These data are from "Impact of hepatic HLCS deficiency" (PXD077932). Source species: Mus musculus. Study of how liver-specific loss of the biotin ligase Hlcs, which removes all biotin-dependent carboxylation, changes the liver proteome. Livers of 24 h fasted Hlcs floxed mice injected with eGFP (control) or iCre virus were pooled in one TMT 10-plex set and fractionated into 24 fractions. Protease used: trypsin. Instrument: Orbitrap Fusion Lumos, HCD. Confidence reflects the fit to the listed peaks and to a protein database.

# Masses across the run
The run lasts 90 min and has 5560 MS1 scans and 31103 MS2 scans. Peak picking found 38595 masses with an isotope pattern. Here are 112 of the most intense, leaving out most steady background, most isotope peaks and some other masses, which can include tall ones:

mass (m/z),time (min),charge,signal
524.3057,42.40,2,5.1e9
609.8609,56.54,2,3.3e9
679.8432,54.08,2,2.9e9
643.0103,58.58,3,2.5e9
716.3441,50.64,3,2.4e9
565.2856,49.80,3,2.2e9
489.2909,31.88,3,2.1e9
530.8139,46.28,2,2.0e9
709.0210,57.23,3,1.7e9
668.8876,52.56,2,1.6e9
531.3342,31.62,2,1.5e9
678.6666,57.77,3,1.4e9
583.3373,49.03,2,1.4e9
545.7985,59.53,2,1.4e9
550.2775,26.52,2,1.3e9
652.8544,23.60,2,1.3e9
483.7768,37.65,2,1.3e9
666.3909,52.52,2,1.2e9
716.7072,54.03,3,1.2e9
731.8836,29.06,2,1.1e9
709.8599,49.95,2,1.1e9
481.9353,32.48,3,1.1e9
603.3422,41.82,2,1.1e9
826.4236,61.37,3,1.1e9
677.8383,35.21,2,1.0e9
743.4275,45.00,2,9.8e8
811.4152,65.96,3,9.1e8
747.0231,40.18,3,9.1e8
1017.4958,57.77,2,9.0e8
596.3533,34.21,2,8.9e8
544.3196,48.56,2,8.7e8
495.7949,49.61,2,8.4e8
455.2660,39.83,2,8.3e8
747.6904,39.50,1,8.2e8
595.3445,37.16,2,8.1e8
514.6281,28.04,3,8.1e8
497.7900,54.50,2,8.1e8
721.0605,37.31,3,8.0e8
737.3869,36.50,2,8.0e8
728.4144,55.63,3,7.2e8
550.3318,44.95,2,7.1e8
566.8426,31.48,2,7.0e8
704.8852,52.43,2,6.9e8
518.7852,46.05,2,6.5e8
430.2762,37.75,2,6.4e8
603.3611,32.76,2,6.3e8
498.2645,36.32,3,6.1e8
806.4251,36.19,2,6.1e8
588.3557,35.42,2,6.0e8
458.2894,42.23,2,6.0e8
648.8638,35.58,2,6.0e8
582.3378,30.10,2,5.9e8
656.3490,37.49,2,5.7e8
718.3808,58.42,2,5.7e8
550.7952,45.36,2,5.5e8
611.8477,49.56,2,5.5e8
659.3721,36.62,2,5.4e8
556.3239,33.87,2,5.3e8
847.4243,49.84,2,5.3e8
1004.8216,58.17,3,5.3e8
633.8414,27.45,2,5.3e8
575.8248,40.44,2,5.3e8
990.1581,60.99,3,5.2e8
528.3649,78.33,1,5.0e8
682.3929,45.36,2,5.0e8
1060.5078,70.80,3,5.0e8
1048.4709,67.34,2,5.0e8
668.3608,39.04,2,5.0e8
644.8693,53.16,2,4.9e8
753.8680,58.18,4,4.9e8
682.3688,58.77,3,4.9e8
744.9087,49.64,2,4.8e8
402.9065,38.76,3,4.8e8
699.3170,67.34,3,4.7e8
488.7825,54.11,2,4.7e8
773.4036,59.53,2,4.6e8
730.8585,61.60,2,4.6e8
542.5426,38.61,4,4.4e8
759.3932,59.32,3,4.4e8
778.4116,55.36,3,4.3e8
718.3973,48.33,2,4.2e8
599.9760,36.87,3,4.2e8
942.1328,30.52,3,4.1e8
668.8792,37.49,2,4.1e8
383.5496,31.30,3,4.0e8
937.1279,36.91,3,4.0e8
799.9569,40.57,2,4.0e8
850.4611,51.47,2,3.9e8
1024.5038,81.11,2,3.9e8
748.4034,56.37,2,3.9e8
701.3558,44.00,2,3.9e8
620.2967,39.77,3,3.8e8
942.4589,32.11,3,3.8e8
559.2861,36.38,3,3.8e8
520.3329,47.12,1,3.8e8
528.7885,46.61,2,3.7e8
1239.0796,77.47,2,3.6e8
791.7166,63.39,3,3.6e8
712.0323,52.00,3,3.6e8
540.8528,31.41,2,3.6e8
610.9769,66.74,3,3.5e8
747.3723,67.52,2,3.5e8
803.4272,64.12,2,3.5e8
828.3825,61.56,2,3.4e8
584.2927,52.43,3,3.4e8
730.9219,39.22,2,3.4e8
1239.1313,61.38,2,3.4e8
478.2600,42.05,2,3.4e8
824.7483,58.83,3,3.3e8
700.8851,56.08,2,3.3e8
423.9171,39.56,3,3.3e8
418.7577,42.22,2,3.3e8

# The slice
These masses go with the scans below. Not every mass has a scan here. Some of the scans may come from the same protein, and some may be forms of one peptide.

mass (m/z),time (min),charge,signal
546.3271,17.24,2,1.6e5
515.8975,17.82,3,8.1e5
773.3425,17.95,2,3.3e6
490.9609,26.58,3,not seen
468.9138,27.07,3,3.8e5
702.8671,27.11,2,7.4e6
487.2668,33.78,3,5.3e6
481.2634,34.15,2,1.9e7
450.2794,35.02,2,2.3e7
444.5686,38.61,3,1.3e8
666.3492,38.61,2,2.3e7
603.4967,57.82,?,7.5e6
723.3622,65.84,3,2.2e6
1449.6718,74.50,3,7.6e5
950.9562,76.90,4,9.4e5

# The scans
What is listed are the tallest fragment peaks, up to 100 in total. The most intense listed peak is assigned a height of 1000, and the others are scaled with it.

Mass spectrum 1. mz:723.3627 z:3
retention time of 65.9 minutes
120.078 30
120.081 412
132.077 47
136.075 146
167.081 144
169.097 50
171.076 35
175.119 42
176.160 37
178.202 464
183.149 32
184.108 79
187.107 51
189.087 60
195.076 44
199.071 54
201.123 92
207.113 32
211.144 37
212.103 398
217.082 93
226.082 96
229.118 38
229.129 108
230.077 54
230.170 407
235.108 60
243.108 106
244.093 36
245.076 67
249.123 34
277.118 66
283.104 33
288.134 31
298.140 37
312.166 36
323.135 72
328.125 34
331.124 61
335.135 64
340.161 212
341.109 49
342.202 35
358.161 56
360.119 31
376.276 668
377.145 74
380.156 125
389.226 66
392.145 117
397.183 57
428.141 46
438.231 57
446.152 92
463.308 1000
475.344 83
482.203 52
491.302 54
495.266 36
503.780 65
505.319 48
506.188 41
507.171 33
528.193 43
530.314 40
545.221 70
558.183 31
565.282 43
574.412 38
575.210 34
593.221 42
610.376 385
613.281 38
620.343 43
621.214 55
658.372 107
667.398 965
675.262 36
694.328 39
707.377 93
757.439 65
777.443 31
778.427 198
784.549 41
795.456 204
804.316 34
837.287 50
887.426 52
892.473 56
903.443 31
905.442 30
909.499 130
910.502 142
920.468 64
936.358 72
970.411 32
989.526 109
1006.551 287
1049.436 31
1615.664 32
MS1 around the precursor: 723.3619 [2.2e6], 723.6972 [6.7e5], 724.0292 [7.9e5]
Leading candidate: VSENDFEDLLPNQGFSK(tmt)
Confidence: 0.99
Source protein: Cyclin-G-associated kinase (Gak, Q99KY4)
Ions assigned:
  120.081 immonium F
  169.097 b2-H2O
  183.149 internal LP-CO
  184.108 internal PN-CO
  187.107 b2
  189.087 internal SE-CO
  199.071 internal SE-H2O
  201.123 internal DL-CO
  207.113 internal FS-CO
  211.144 internal LP
  212.103 internal PN
  217.082 internal SE
  226.082 internal EN-H2O
  229.118 internal DL
  230.077 internal ND
  230.170 whole tag
  235.108 internal FS
  243.108 internal NQ
  244.093 internal EN
  245.076 internal ED
  249.123 internal FE-CO
  277.118 internal FE
  298.140 b3-H2O
  331.124 internal SEN
  340.161 internal PNQ
  342.202 internal DLL
  358.161 internal EDL
  376.276 y1
  377.145 internal NDF
  389.226 y5-H2O++
  392.145 internal DFE
  397.183 internal PNQG
  446.152 internal SEND
  463.308 y2
  495.266 y7-NH3++
  503.780 y7++
  506.188 internal ENDF
  507.171 internal DFED
  528.193 b5-NH3
  545.221 b5
  610.376 y3
  667.398 y4
  675.262 b6-NH3
  777.443 y5-H2O
  778.427 y5-NH3
  795.456 y5
  892.473 y6-NH3
  909.499 y6
  910.502 y6 M+1
  936.358 b8
  989.526 y7-NH3
  1006.551 y7
  1049.436 b9

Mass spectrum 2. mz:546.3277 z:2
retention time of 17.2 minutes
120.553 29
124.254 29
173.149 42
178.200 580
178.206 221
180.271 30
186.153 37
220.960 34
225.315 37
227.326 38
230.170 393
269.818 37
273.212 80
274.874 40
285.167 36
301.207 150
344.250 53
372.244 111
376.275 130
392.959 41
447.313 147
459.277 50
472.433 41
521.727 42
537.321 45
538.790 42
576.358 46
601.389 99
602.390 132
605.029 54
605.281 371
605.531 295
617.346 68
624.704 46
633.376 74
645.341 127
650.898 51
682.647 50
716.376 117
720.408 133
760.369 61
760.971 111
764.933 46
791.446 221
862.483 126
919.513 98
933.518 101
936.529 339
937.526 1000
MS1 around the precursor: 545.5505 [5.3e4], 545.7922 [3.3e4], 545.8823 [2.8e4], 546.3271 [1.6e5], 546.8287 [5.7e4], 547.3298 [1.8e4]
Leading candidate: (tmt)-AASGEAK(tmt)
Confidence: 0.90
Ions assigned:
  230.170 whole tag
  273.212 a1
  301.207 b1
  344.250 a2
  372.244 b2
  376.275 y1
  447.313 y2
  459.277 b3
  537.321 parent-H2O++
  576.358 y3
  617.346 a5
  633.376 y4
  645.341 b5
  716.376 b6
  720.408 y5
  791.446 y6

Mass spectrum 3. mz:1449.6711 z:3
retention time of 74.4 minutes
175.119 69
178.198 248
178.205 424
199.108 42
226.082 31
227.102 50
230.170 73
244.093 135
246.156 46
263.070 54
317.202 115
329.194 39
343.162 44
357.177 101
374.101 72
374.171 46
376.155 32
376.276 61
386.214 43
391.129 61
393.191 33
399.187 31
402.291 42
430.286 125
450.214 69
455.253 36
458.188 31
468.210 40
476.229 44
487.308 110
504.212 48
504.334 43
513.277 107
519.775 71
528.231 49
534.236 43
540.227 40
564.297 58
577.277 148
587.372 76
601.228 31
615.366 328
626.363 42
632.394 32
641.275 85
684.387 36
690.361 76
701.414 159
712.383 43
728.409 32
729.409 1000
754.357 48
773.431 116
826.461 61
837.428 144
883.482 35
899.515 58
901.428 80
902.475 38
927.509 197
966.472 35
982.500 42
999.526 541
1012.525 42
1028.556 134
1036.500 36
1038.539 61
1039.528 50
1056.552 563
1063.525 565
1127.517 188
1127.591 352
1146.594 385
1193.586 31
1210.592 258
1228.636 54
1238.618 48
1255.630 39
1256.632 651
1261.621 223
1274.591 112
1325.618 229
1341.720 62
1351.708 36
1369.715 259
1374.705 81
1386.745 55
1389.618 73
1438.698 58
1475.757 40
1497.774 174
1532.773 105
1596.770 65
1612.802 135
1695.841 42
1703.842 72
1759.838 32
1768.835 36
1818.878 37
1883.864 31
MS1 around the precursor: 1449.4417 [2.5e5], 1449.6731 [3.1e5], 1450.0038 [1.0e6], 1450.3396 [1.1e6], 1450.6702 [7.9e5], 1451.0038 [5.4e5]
Leading candidate: (tmt)-SLGQNPTEAELQDM(ox)INEVDADGNGTIDFPEFLTMM(diox)AR
Confidence: 0.50
Competing matches: (tmt)-SLGQNPTEAELQDM(ox)INEVDADGNGTIDFPEFLTM(diox)MAR, probability 0.40
The fragments leave the site open.
Source protein: Calmodulin-1 (Calm1, P0DP26)
Ions assigned under the best match:
  175.119 y1
  199.108 internal PT
  227.102 internal PE
  230.170 whole tag
  244.093 internal QD
  246.156 y2
  263.070 internal DM(ox)
  317.202 b1
  343.162 internal NEV
  357.177 internal LQD
  374.171 internal FPE
  376.155 internal DM(ox)I
  391.129 internal QDM(ox)
  399.187 internal PTEA
  402.291 a2
  430.286 b2
  458.188 internal NEVD
  487.308 b3
  504.212 internal LQDM(ox)
  528.231 internal PTEAE
  540.227 y4
  587.372 a4
  615.366 b4
  641.275 y5
  701.414 a5
  712.383 b5-NH3
  729.409 b5
  754.357 y6
  826.461 b6
  899.515 a7
  901.428 y7
  927.509 b7
  1028.556 a8
  1038.539 b8-H2O
  1039.528 b8-NH3
  1056.552 b8
  1127.517 y9
  1127.591 b9
  1228.636 a10
  1238.618 b10-H2O
  1256.632 b10
  1274.591 y10
  1341.720 a11
  1351.708 b11-H2O
  1369.715 b11
  1389.618 y11
  1497.774 b12
  1612.802 b13
  1695.841 b14-CH4SO
  1759.838 b14

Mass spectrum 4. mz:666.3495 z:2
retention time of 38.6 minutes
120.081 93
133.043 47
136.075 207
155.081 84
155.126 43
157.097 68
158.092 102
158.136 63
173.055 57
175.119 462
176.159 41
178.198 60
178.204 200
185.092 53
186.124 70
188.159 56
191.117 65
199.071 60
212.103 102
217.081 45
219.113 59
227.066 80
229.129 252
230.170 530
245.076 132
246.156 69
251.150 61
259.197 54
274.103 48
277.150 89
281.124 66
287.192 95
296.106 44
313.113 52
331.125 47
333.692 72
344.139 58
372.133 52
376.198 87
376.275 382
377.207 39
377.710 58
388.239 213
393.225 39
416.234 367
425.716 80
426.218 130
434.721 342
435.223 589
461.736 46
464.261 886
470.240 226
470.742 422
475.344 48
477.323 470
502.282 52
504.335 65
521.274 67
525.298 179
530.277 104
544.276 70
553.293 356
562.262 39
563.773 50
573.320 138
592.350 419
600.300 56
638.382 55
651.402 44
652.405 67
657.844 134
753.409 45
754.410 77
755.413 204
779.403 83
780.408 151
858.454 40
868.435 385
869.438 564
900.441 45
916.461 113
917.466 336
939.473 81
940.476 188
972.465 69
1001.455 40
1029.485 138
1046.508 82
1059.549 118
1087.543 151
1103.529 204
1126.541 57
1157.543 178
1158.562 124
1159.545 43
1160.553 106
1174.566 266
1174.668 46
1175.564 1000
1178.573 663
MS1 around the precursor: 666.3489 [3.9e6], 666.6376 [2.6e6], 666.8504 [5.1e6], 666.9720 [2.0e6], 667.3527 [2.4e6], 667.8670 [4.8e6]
Leading candidate: (tmt)-GEHLSDAFAR
Confidence: 0.99
Source protein: Glutathione S-transferase theta-1 (Gstt1, Q64471)
Ions assigned:
  120.081 immonium F
  158.092 y1-NH3
  175.119 y1
  229.129 y2-NH3
  230.170 whole tag
  246.156 y2
  259.197 a1
  274.103 internal SDA
  287.192 b1
  376.198 y3-NH3
  377.207 b5++
  388.239 a2
  393.225 y3
  416.234 b2
  425.716 b6-H2O++
  434.721 b6++
  464.261 y4
  470.240 b7++
  525.298 a3
  553.293 b3
  562.262 y5-NH3
  753.409 b5
  779.403 y7
  868.435 b6
  916.461 y8
  939.473 b7

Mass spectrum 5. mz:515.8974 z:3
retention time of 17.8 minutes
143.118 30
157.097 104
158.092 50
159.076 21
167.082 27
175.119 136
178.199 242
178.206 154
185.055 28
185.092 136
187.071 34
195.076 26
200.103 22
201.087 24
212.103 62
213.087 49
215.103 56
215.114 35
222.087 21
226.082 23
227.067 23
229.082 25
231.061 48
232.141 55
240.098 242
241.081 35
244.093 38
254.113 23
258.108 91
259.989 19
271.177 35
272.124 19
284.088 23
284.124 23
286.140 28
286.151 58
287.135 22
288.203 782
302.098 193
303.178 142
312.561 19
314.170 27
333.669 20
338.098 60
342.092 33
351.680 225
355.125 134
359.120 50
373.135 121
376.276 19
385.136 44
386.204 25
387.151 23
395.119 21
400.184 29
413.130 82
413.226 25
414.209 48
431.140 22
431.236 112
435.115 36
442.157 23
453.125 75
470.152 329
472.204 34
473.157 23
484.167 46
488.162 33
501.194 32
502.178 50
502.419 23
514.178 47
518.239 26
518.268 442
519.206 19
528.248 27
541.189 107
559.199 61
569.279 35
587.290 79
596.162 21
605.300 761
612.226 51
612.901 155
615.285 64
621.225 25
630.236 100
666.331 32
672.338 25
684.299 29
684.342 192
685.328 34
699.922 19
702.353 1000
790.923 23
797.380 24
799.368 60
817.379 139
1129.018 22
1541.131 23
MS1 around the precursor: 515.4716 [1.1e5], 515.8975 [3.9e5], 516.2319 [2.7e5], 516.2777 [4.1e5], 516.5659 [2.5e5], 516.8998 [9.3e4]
Leading candidate: EQDDAAVDPSSQAGR
Confidence: 0.99
Source protein: Protein Noxp20 (Fam114a1, Q9D281)
Ions assigned:
  157.097 internal PS-CO
  158.092 y1-NH3
  159.076 internal DA-CO
  167.082 internal PS-H2O
  175.119 y1
  185.092 internal PS
  187.071 internal DA
  200.103 internal QA
  213.087 internal DP
  215.103 internal VD
  215.114 y2-NH3
  231.061 internal DD
  232.141 y2
  240.098 b2-H2O
  241.081 b2-NH3
  244.093 internal QD
  254.113 internal PSS-H2O
  258.108 b2
  272.124 internal PSS
  286.140 internal AVD
  286.151 y3-NH3
  287.135 internal SQA
  302.098 internal DDA
  303.178 y3
  351.680 y7++
  355.125 b3-H2O
  359.120 internal QDD
  373.135 b3
  387.151 internal DPSS
  400.184 y8-H2O++
  413.226 y4-H2O
  414.209 y4-NH3
  431.236 y4
  470.152 b4-H2O
  488.162 b4
  518.268 y5
  541.189 b5-H2O
  559.199 b5
  605.300 y6
  612.226 b6-H2O
  630.236 b6
  684.342 y7-H2O
  685.328 y7-NH3
  702.353 y7
  799.368 y8-H2O
  817.379 y8

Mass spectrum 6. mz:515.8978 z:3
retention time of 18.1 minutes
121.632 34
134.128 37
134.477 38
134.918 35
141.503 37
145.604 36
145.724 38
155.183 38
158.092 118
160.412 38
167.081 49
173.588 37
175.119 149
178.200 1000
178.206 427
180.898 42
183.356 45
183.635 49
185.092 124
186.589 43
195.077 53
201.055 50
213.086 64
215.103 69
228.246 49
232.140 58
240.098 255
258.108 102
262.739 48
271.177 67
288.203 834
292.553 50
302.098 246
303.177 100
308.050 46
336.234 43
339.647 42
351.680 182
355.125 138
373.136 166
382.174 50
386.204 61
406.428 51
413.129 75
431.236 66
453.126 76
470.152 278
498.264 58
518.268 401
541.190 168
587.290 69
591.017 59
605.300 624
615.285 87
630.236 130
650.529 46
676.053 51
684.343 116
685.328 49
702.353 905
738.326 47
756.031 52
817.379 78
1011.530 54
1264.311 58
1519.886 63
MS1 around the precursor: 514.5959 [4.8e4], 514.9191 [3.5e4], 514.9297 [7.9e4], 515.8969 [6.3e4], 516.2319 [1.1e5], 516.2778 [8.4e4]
Same precursor as scan 5 and at about the same time. Shared peaks include scan 5's y2, y3, y4, y5, y6, y7, y7++ and y8.
Leading candidate: EQDDAAVDPSSQAGR
Confidence: 0.99
Source protein: Protein Noxp20 (Fam114a1, Q9D281)
Ions assigned:
  158.092 y1-NH3
  167.081 internal PS-H2O
  175.119 y1
  185.092 internal PS
  213.086 internal DP
  215.103 internal VD
  232.140 y2
  240.098 b2-H2O
  258.108 b2
  302.098 internal DDA
  303.177 y3
  351.680 y7++
  355.125 b3-H2O
  373.136 b3
  431.236 y4
  470.152 b4-H2O
  518.268 y5
  541.190 b5-H2O
  587.290 y6-H2O
  605.300 y6
  630.236 b6
  684.343 y7-H2O
  685.328 y7-NH3
  702.353 y7
  817.379 y8

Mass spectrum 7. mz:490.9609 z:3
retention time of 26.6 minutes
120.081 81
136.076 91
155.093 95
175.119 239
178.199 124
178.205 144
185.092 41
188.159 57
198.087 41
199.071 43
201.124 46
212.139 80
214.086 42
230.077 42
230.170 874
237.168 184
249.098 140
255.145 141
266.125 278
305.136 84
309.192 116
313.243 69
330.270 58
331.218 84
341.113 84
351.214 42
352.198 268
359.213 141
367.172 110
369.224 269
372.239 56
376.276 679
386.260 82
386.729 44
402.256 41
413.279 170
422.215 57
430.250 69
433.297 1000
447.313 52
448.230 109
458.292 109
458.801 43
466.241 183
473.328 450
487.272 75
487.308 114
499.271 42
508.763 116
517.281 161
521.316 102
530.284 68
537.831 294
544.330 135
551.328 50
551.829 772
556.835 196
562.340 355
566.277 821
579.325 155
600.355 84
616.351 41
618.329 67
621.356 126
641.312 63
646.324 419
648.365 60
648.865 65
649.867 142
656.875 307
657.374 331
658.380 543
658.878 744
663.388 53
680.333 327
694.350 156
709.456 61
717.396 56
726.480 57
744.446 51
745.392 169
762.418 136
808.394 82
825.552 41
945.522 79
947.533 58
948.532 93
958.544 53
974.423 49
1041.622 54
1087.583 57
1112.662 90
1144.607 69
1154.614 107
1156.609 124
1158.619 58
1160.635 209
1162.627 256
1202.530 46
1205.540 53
Leading candidate: (tmt)-EASEVK(tmt)PPR
Confidence: 0.99
Source protein: Lysine-specific histone demethylase 1A (Kdm1a, Q6ZQ88)
Ions assigned:
  175.119 y1
  230.170 whole tag
  255.145 y2-NH3
  331.218 a1
  351.214 y3-H2O
  352.198 y3-NH3
  359.213 b1
  369.224 y3
  402.256 a2
  413.279 y5++
  430.250 b2
  499.271 b3-H2O
  517.281 b3
  521.316 y7++
  551.829 b6++
  556.835 y8++
  600.355 b7++
  618.329 a4
  646.324 b4
  709.456 y4-NH3
  717.396 a5
  726.480 y4
  745.392 b5
  825.552 y5
  1041.622 y7
  1112.662 y8

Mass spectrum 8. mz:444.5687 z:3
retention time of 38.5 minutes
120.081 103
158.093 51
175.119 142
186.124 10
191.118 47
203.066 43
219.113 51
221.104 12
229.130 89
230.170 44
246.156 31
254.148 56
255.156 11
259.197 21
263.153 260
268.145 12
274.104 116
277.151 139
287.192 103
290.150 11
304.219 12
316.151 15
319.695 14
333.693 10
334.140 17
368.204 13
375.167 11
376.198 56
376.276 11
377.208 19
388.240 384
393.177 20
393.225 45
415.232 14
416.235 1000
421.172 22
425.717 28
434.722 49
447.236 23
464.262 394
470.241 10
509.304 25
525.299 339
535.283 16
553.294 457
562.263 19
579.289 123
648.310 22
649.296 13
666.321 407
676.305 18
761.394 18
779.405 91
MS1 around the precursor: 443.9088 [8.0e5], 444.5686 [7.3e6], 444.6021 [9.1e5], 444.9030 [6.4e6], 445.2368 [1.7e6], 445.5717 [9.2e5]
Same neutral mass as scan 4, in a different charge state and at about the same time. The peaks in common include scan 4's b5++, b6++, b7++, y1, y2, y3, y4 and y7.
Leading candidate: (tmt)-GEHLSDAFAR
Confidence: 0.99
Source protein: Glutathione S-transferase theta-1 (Gstt1, Q64471)
Ions assigned:
  120.081 immonium F
  158.093 y1-NH3
  175.119 y1
  191.118 internal AF-CO
  203.066 internal SD
  219.113 internal AF
  229.130 y2-NH3
  230.170 whole tag
  246.156 y2
  259.197 a1
  268.145 b3-H2O++
  274.104 internal SDA
  277.151 b3++
  287.192 b1
  290.150 y5++
  316.151 internal LSD
  333.693 b4++
  334.140 internal DAF
  368.204 b5-H2O++
  376.198 y3-NH3
  377.208 b5++
  388.240 a2
  393.225 y3
  416.235 b2
  421.172 internal SDAF
  425.717 b6-H2O++
  434.722 b6++
  447.236 y4-NH3
  464.262 y4
  470.241 b7++
  525.299 a3
  535.283 b3-H2O
  553.294 b3
  562.263 y5-NH3
  579.289 y5
  648.310 y6-H2O
  649.296 y6-NH3
  666.321 y6
  761.394 y7-H2O
  779.405 y7

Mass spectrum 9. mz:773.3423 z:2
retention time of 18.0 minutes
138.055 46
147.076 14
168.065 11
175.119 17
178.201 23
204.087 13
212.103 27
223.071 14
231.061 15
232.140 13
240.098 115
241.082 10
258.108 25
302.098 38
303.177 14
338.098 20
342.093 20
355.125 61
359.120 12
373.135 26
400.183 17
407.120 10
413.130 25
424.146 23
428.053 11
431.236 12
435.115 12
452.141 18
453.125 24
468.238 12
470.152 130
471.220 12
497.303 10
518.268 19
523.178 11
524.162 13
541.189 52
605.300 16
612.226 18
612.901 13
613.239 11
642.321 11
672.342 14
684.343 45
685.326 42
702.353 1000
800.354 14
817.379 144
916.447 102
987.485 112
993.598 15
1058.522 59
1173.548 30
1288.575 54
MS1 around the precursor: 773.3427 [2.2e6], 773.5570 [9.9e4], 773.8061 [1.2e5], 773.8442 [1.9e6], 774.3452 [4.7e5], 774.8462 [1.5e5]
The same neutral mass as scan 5, at another charge and at about the same time. Shared peaks include that scan's y1, y2, y3, y4, y5, y6, y7 and y8.
Leading candidate: EQDDAAVDPSSQAGR
Confidence: 0.99
Source protein: Protein Noxp20 (Fam114a1, Q9D281)
Ions assigned:
  175.119 y1
  231.061 internal DD
  232.140 y2
  240.098 b2-H2O
  241.082 b2-NH3
  258.108 b2
  302.098 internal DDA
  303.177 y3
  355.125 b3-H2O
  359.120 internal QDD
  373.135 b3
  400.183 internal PSSQ
  431.236 y4
  470.152 b4-H2O
  471.220 internal PSSQA
  518.268 y5
  541.189 b5-H2O
  605.300 y6
  612.226 b6-H2O
  684.343 y7-H2O
  685.326 y7-NH3
  702.353 y7
  800.354 y8-NH3
  817.379 y8
  916.447 y9
  987.485 y10
  1058.522 y11
  1173.548 y12
  1288.575 y13

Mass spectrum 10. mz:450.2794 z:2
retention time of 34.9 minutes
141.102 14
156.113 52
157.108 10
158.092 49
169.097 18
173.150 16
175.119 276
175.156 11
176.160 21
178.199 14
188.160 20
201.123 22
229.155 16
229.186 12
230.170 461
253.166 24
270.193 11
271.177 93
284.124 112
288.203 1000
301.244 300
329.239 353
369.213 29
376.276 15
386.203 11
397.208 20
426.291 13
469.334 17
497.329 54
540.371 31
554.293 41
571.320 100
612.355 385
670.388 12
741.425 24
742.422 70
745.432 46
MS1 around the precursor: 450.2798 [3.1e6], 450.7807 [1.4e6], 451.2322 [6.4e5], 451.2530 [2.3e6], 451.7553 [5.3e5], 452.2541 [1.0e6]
Leading candidate: RIRADIR
Confidence: 0.50
Competing matches: RIRDAIR, probability 0.20
These differ by one swap of neighbours.
Ions assigned under the best match:
  157.108 y1-H2O
  158.092 y1-NH3
  175.119 y1
  253.166 b2-NH3
  270.193 b2
  271.177 y2-NH3
  288.203 y2
  386.203 y3-NH3
  426.291 b3
  469.334 a4
  497.329 b4
  612.355 b5

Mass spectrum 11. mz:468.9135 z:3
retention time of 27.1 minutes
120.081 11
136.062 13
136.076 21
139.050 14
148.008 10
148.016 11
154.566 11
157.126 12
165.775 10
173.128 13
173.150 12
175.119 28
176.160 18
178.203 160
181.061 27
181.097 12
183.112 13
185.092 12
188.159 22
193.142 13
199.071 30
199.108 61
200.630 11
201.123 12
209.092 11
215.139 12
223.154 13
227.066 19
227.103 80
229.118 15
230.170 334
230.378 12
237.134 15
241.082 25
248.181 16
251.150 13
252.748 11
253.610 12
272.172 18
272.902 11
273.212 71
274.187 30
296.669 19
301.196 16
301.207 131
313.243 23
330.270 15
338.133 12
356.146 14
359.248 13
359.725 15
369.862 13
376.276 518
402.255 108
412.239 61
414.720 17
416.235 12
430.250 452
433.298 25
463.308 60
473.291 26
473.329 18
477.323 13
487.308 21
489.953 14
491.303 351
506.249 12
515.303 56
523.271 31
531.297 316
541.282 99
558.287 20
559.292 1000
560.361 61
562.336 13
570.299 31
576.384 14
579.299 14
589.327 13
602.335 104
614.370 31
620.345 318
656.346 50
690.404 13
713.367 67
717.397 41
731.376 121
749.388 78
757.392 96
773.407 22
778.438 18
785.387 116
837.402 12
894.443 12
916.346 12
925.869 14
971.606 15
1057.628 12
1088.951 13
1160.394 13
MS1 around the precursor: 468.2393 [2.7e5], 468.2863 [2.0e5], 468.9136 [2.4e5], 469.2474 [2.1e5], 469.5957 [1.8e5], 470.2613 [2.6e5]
Leading candidate: (tmt)-AEEPEEDK(tmt)
Confidence: 0.99
Source protein: Protein Noxp20 (Fam114a1, Q9D281)
Ions assigned:
  199.108 internal EP-CO
  209.092 internal EP-H2O
  227.103 internal EP
  230.170 whole tag
  273.212 a1
  301.207 b1
  338.133 internal EEP-H2O
  356.146 internal EEP
  359.248 y1-NH3
  376.276 y1
  402.255 a2
  412.239 b2-H2O
  414.720 y5-H2O++
  430.250 b2
  473.291 y2-H2O
  491.303 y2
  531.297 a3
  541.282 b3-H2O
  559.292 b3
  602.335 y3-H2O
  620.345 y3
  656.346 b4
  731.376 y4-H2O
  749.388 y4
  757.392 a5
  785.387 b5

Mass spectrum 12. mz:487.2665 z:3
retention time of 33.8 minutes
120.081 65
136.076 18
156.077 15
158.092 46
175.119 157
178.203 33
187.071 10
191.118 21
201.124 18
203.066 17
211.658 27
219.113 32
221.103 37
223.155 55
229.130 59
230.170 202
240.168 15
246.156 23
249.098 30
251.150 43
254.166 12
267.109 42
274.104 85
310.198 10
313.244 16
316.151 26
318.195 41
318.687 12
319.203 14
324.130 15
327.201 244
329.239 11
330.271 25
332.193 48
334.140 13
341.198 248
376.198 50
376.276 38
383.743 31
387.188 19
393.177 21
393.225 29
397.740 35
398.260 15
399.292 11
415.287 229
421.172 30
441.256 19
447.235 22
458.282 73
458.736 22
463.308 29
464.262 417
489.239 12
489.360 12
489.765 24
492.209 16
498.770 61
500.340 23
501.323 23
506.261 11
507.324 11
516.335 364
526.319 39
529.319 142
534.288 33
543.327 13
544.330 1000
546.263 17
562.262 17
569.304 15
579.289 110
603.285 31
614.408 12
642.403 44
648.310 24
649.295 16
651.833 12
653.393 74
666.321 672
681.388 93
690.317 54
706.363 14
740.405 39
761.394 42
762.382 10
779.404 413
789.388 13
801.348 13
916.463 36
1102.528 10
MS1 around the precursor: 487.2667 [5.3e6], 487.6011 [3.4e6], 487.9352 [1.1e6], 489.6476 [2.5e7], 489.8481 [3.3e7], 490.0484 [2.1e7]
Compared with scan 4, the neutral mass is about 128.09 Da heavier. The peaks in common include scan 4's y1, y2, y3, y4, y7 and y8. Shifted by that mass, divided by the ion's charge: that scan's b1 to 415.287 (b2 here), b2 to 544.330 (b3 here), b3 to 681.388 (b4 here), b5++ to 441.256 (b6++ here), b6++ to 498.770 (b7++ here).
Leading candidate: (tmt)-KGEHLSDAFAR
Confidence: 0.60
Competing matches: K(tmt)GEHLSDAFAR, probability 0.35
The fragments leave the site open.
Source protein: Glutathione S-transferase theta-1 (Gstt1, Q64471)
Ions assigned under the best match:
  120.081 immonium F
  158.092 y1-NH3
  175.119 y1
  187.071 internal GE
  191.118 internal AF-CO
  201.124 internal LS
  203.066 internal SD
  219.113 internal AF
  223.155 internal HL-CO
  229.130 y2-NH3
  230.170 whole tag
  246.156 y2
  249.098 internal EH-H2O
  251.150 internal HL
  267.109 internal EH
  274.104 internal SDA
  316.151 internal LSD
  324.130 internal GEH
  330.271 a1
  332.193 b4-H2O++
  334.140 internal DAF
  341.198 b4++
  376.198 y3-NH3
  387.188 internal LSDA
  393.225 y3
  397.740 b5++
  398.260 b2-NH3
  415.287 b2
  421.172 internal SDAF
  441.256 b6++
  447.235 y4-NH3
  458.736 y8++
  464.262 y4
  489.765 b7-H2O++
  498.770 b7++
  516.335 a3
  526.319 b3-H2O
  534.288 b8++
  544.330 b3
  562.262 y5-NH3
  579.289 y5
  648.310 y6-H2O
  649.295 y6-NH3
  653.393 a4
  666.321 y6
  681.388 b4
  761.394 y7-H2O
  762.382 y7-NH3
  779.404 y7
  916.463 y8
  1102.528 y10

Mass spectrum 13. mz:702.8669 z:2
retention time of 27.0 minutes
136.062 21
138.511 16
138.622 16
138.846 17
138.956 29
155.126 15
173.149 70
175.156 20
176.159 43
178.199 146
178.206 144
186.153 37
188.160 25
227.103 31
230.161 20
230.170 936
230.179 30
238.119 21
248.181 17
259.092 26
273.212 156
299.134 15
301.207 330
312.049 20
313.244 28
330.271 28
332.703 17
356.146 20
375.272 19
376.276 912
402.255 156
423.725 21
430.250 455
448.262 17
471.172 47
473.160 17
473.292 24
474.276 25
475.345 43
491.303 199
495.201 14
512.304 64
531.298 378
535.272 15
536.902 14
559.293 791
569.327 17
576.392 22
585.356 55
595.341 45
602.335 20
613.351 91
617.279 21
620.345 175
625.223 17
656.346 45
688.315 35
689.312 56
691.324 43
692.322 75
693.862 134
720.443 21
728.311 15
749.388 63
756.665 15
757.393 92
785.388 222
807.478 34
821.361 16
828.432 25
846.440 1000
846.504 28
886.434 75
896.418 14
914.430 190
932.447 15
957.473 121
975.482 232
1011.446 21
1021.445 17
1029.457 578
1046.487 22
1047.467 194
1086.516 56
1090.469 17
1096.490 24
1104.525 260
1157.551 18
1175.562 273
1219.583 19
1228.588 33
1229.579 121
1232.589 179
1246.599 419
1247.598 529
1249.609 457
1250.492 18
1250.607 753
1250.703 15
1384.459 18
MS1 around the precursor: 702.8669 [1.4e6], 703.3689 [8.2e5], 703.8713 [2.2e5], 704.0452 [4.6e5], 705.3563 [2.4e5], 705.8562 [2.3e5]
Same neutral mass as scan 11, at another charge and at about the same time. Shared peaks include that scan's b2, b3, b4, b5, y1, y2, y3 and y4.
Leading candidate: (tmt)-AEEPEEDK(tmt)
Confidence: 0.99
Source protein: Protein Noxp20 (Fam114a1, Q9D281)
Ions assigned:
  227.103 internal EP
  230.170 whole tag
  259.092 internal EE
  273.212 a1
  301.207 b1
  356.146 internal EEP
  376.276 y1
  402.255 a2
  423.725 y5++
  430.250 b2
  471.172 internal PEED
  473.292 y2-H2O
  474.276 y2-NH3
  491.303 y2
  531.298 a3
  559.293 b3
  602.335 y3-H2O
  620.345 y3
  656.346 b4
  693.862 parent-H2O++
  749.388 y4
  757.393 a5
  785.388 b5
  828.432 y5-H2O
  846.440 y5
  886.434 a6
  896.418 b6-H2O
  914.430 b6
  957.473 y6-H2O
  975.482 y6
  1011.446 b7-H2O
  1029.457 b7
  1086.516 y7-H2O
  1104.525 y7

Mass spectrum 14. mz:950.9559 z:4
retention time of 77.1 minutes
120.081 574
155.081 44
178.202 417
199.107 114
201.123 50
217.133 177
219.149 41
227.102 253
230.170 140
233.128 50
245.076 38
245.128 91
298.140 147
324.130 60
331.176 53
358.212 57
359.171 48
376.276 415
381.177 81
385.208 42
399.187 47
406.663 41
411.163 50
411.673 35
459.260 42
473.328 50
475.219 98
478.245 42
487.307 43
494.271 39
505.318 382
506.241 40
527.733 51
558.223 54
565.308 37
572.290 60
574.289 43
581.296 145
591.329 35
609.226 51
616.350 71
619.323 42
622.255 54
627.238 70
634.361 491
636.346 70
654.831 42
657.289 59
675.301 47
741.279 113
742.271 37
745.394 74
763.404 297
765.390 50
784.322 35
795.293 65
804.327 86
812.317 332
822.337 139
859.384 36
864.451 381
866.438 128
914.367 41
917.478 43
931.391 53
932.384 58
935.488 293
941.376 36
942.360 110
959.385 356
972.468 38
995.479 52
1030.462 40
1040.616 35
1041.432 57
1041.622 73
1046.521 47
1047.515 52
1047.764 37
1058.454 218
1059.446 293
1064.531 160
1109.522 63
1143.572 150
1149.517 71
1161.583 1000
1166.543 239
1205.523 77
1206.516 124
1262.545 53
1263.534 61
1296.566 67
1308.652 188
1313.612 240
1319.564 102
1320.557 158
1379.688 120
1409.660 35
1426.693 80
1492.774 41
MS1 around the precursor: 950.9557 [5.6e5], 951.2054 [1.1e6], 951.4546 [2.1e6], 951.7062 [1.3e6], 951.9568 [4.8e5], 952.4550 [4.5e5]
Leading candidate: ADHSSENAFVFGGPFLTDESSLLAFPEATEEEK(tmt)
Confidence: 0.99
Source protein: Carboxylesterase 3A (Ces3a, Q63880)
Ions assigned:
  120.081 immonium F
  155.081 internal GP
  199.107 internal PE-CO
  201.123 internal SL
  217.133 internal PF-CO
  227.102 internal PE
  230.170 whole tag
  245.076 internal DE
  245.128 internal PF
  298.140 internal PEA
  324.130 b3
  358.212 internal PFL
  359.171 internal FGGP
  376.276 y1
  399.187 internal PEAT
  406.663 b8++
  411.163 b4
  459.260 internal PFLT
  487.307 y2-H2O
  505.318 y2
  572.290 y8-H2O++
  574.289 internal PFLTD
  581.296 y8++
  609.226 b6-H2O
  616.350 y3-H2O
  627.238 b6
  634.361 y3
  654.831 y9++
  741.279 b7
  745.394 y4-H2O
  763.404 y4
  784.322 a8
  795.293 b8-NH3
  812.317 b8
  864.451 y5
  917.478 y6-H2O
  931.391 a9
  935.488 y6
  941.376 b9-H2O
  942.360 b9-NH3
  959.385 b9
  1030.462 a10
  1041.432 b10-NH3
  1046.521 y7-H2O
  1047.515 y7-H2O M+1
  1058.454 b10
  1064.531 y7
  1143.572 y8-H2O
  1161.583 y8
  1205.523 b11
  1262.545 b12
  1308.652 y9
  1319.564 b13
  1320.557 b13 M+1
  1379.688 y10
  1492.774 y11

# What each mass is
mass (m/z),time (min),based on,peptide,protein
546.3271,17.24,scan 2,(tmt)-AASGEAK(tmt),-
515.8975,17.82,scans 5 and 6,EQDDAAVDPSSQAGR,Fam114a1
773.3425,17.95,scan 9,EQDDAAVDPSSQAGR,Fam114a1
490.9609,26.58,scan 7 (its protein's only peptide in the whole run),(tmt)-EASEVK(tmt)PPR,Kdm1a (rests on one peptide)
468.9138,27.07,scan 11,(tmt)-AEEPEEDK(tmt),Fam114a1
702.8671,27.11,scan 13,(tmt)-AEEPEEDK(tmt),Fam114a1
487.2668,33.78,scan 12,(tmt)-KGEHLSDAFAR (site uncertain),Gstt1
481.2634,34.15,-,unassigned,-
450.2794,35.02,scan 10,RIRADIR (uncertain),-
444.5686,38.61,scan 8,(tmt)-GEHLSDAFAR,Gstt1
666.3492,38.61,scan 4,(tmt)-GEHLSDAFAR,Gstt1
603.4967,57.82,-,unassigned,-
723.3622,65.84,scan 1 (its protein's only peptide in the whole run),VSENDFEDLLPNQGFSK(tmt),Gak (rests on one peptide)
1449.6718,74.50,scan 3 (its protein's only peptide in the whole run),(tmt)-SLGQNPTEAELQDM(ox)INEVDADGNGTIDFPEFLTMM(diox)AR (site uncertain),Calm1 (rests on one peptide)
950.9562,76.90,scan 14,ADHSSENAFVFGGPFLTDESSLLAFPEATEEEK(tmt),Ces3a

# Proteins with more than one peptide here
- Scans 4, 8 and 12: 2 peptides of Glutathione S-transferase theta-1 (Gstt1, Q64471). These scans cover residues 37-47 of its 240 residues.
- Scans 5, 6, 9, 11 and 13: 2 peptides of Protein Noxp20 (Fam114a1, Q9D281). These scans cover residues 112-126 and 425-432 of its 569 residues.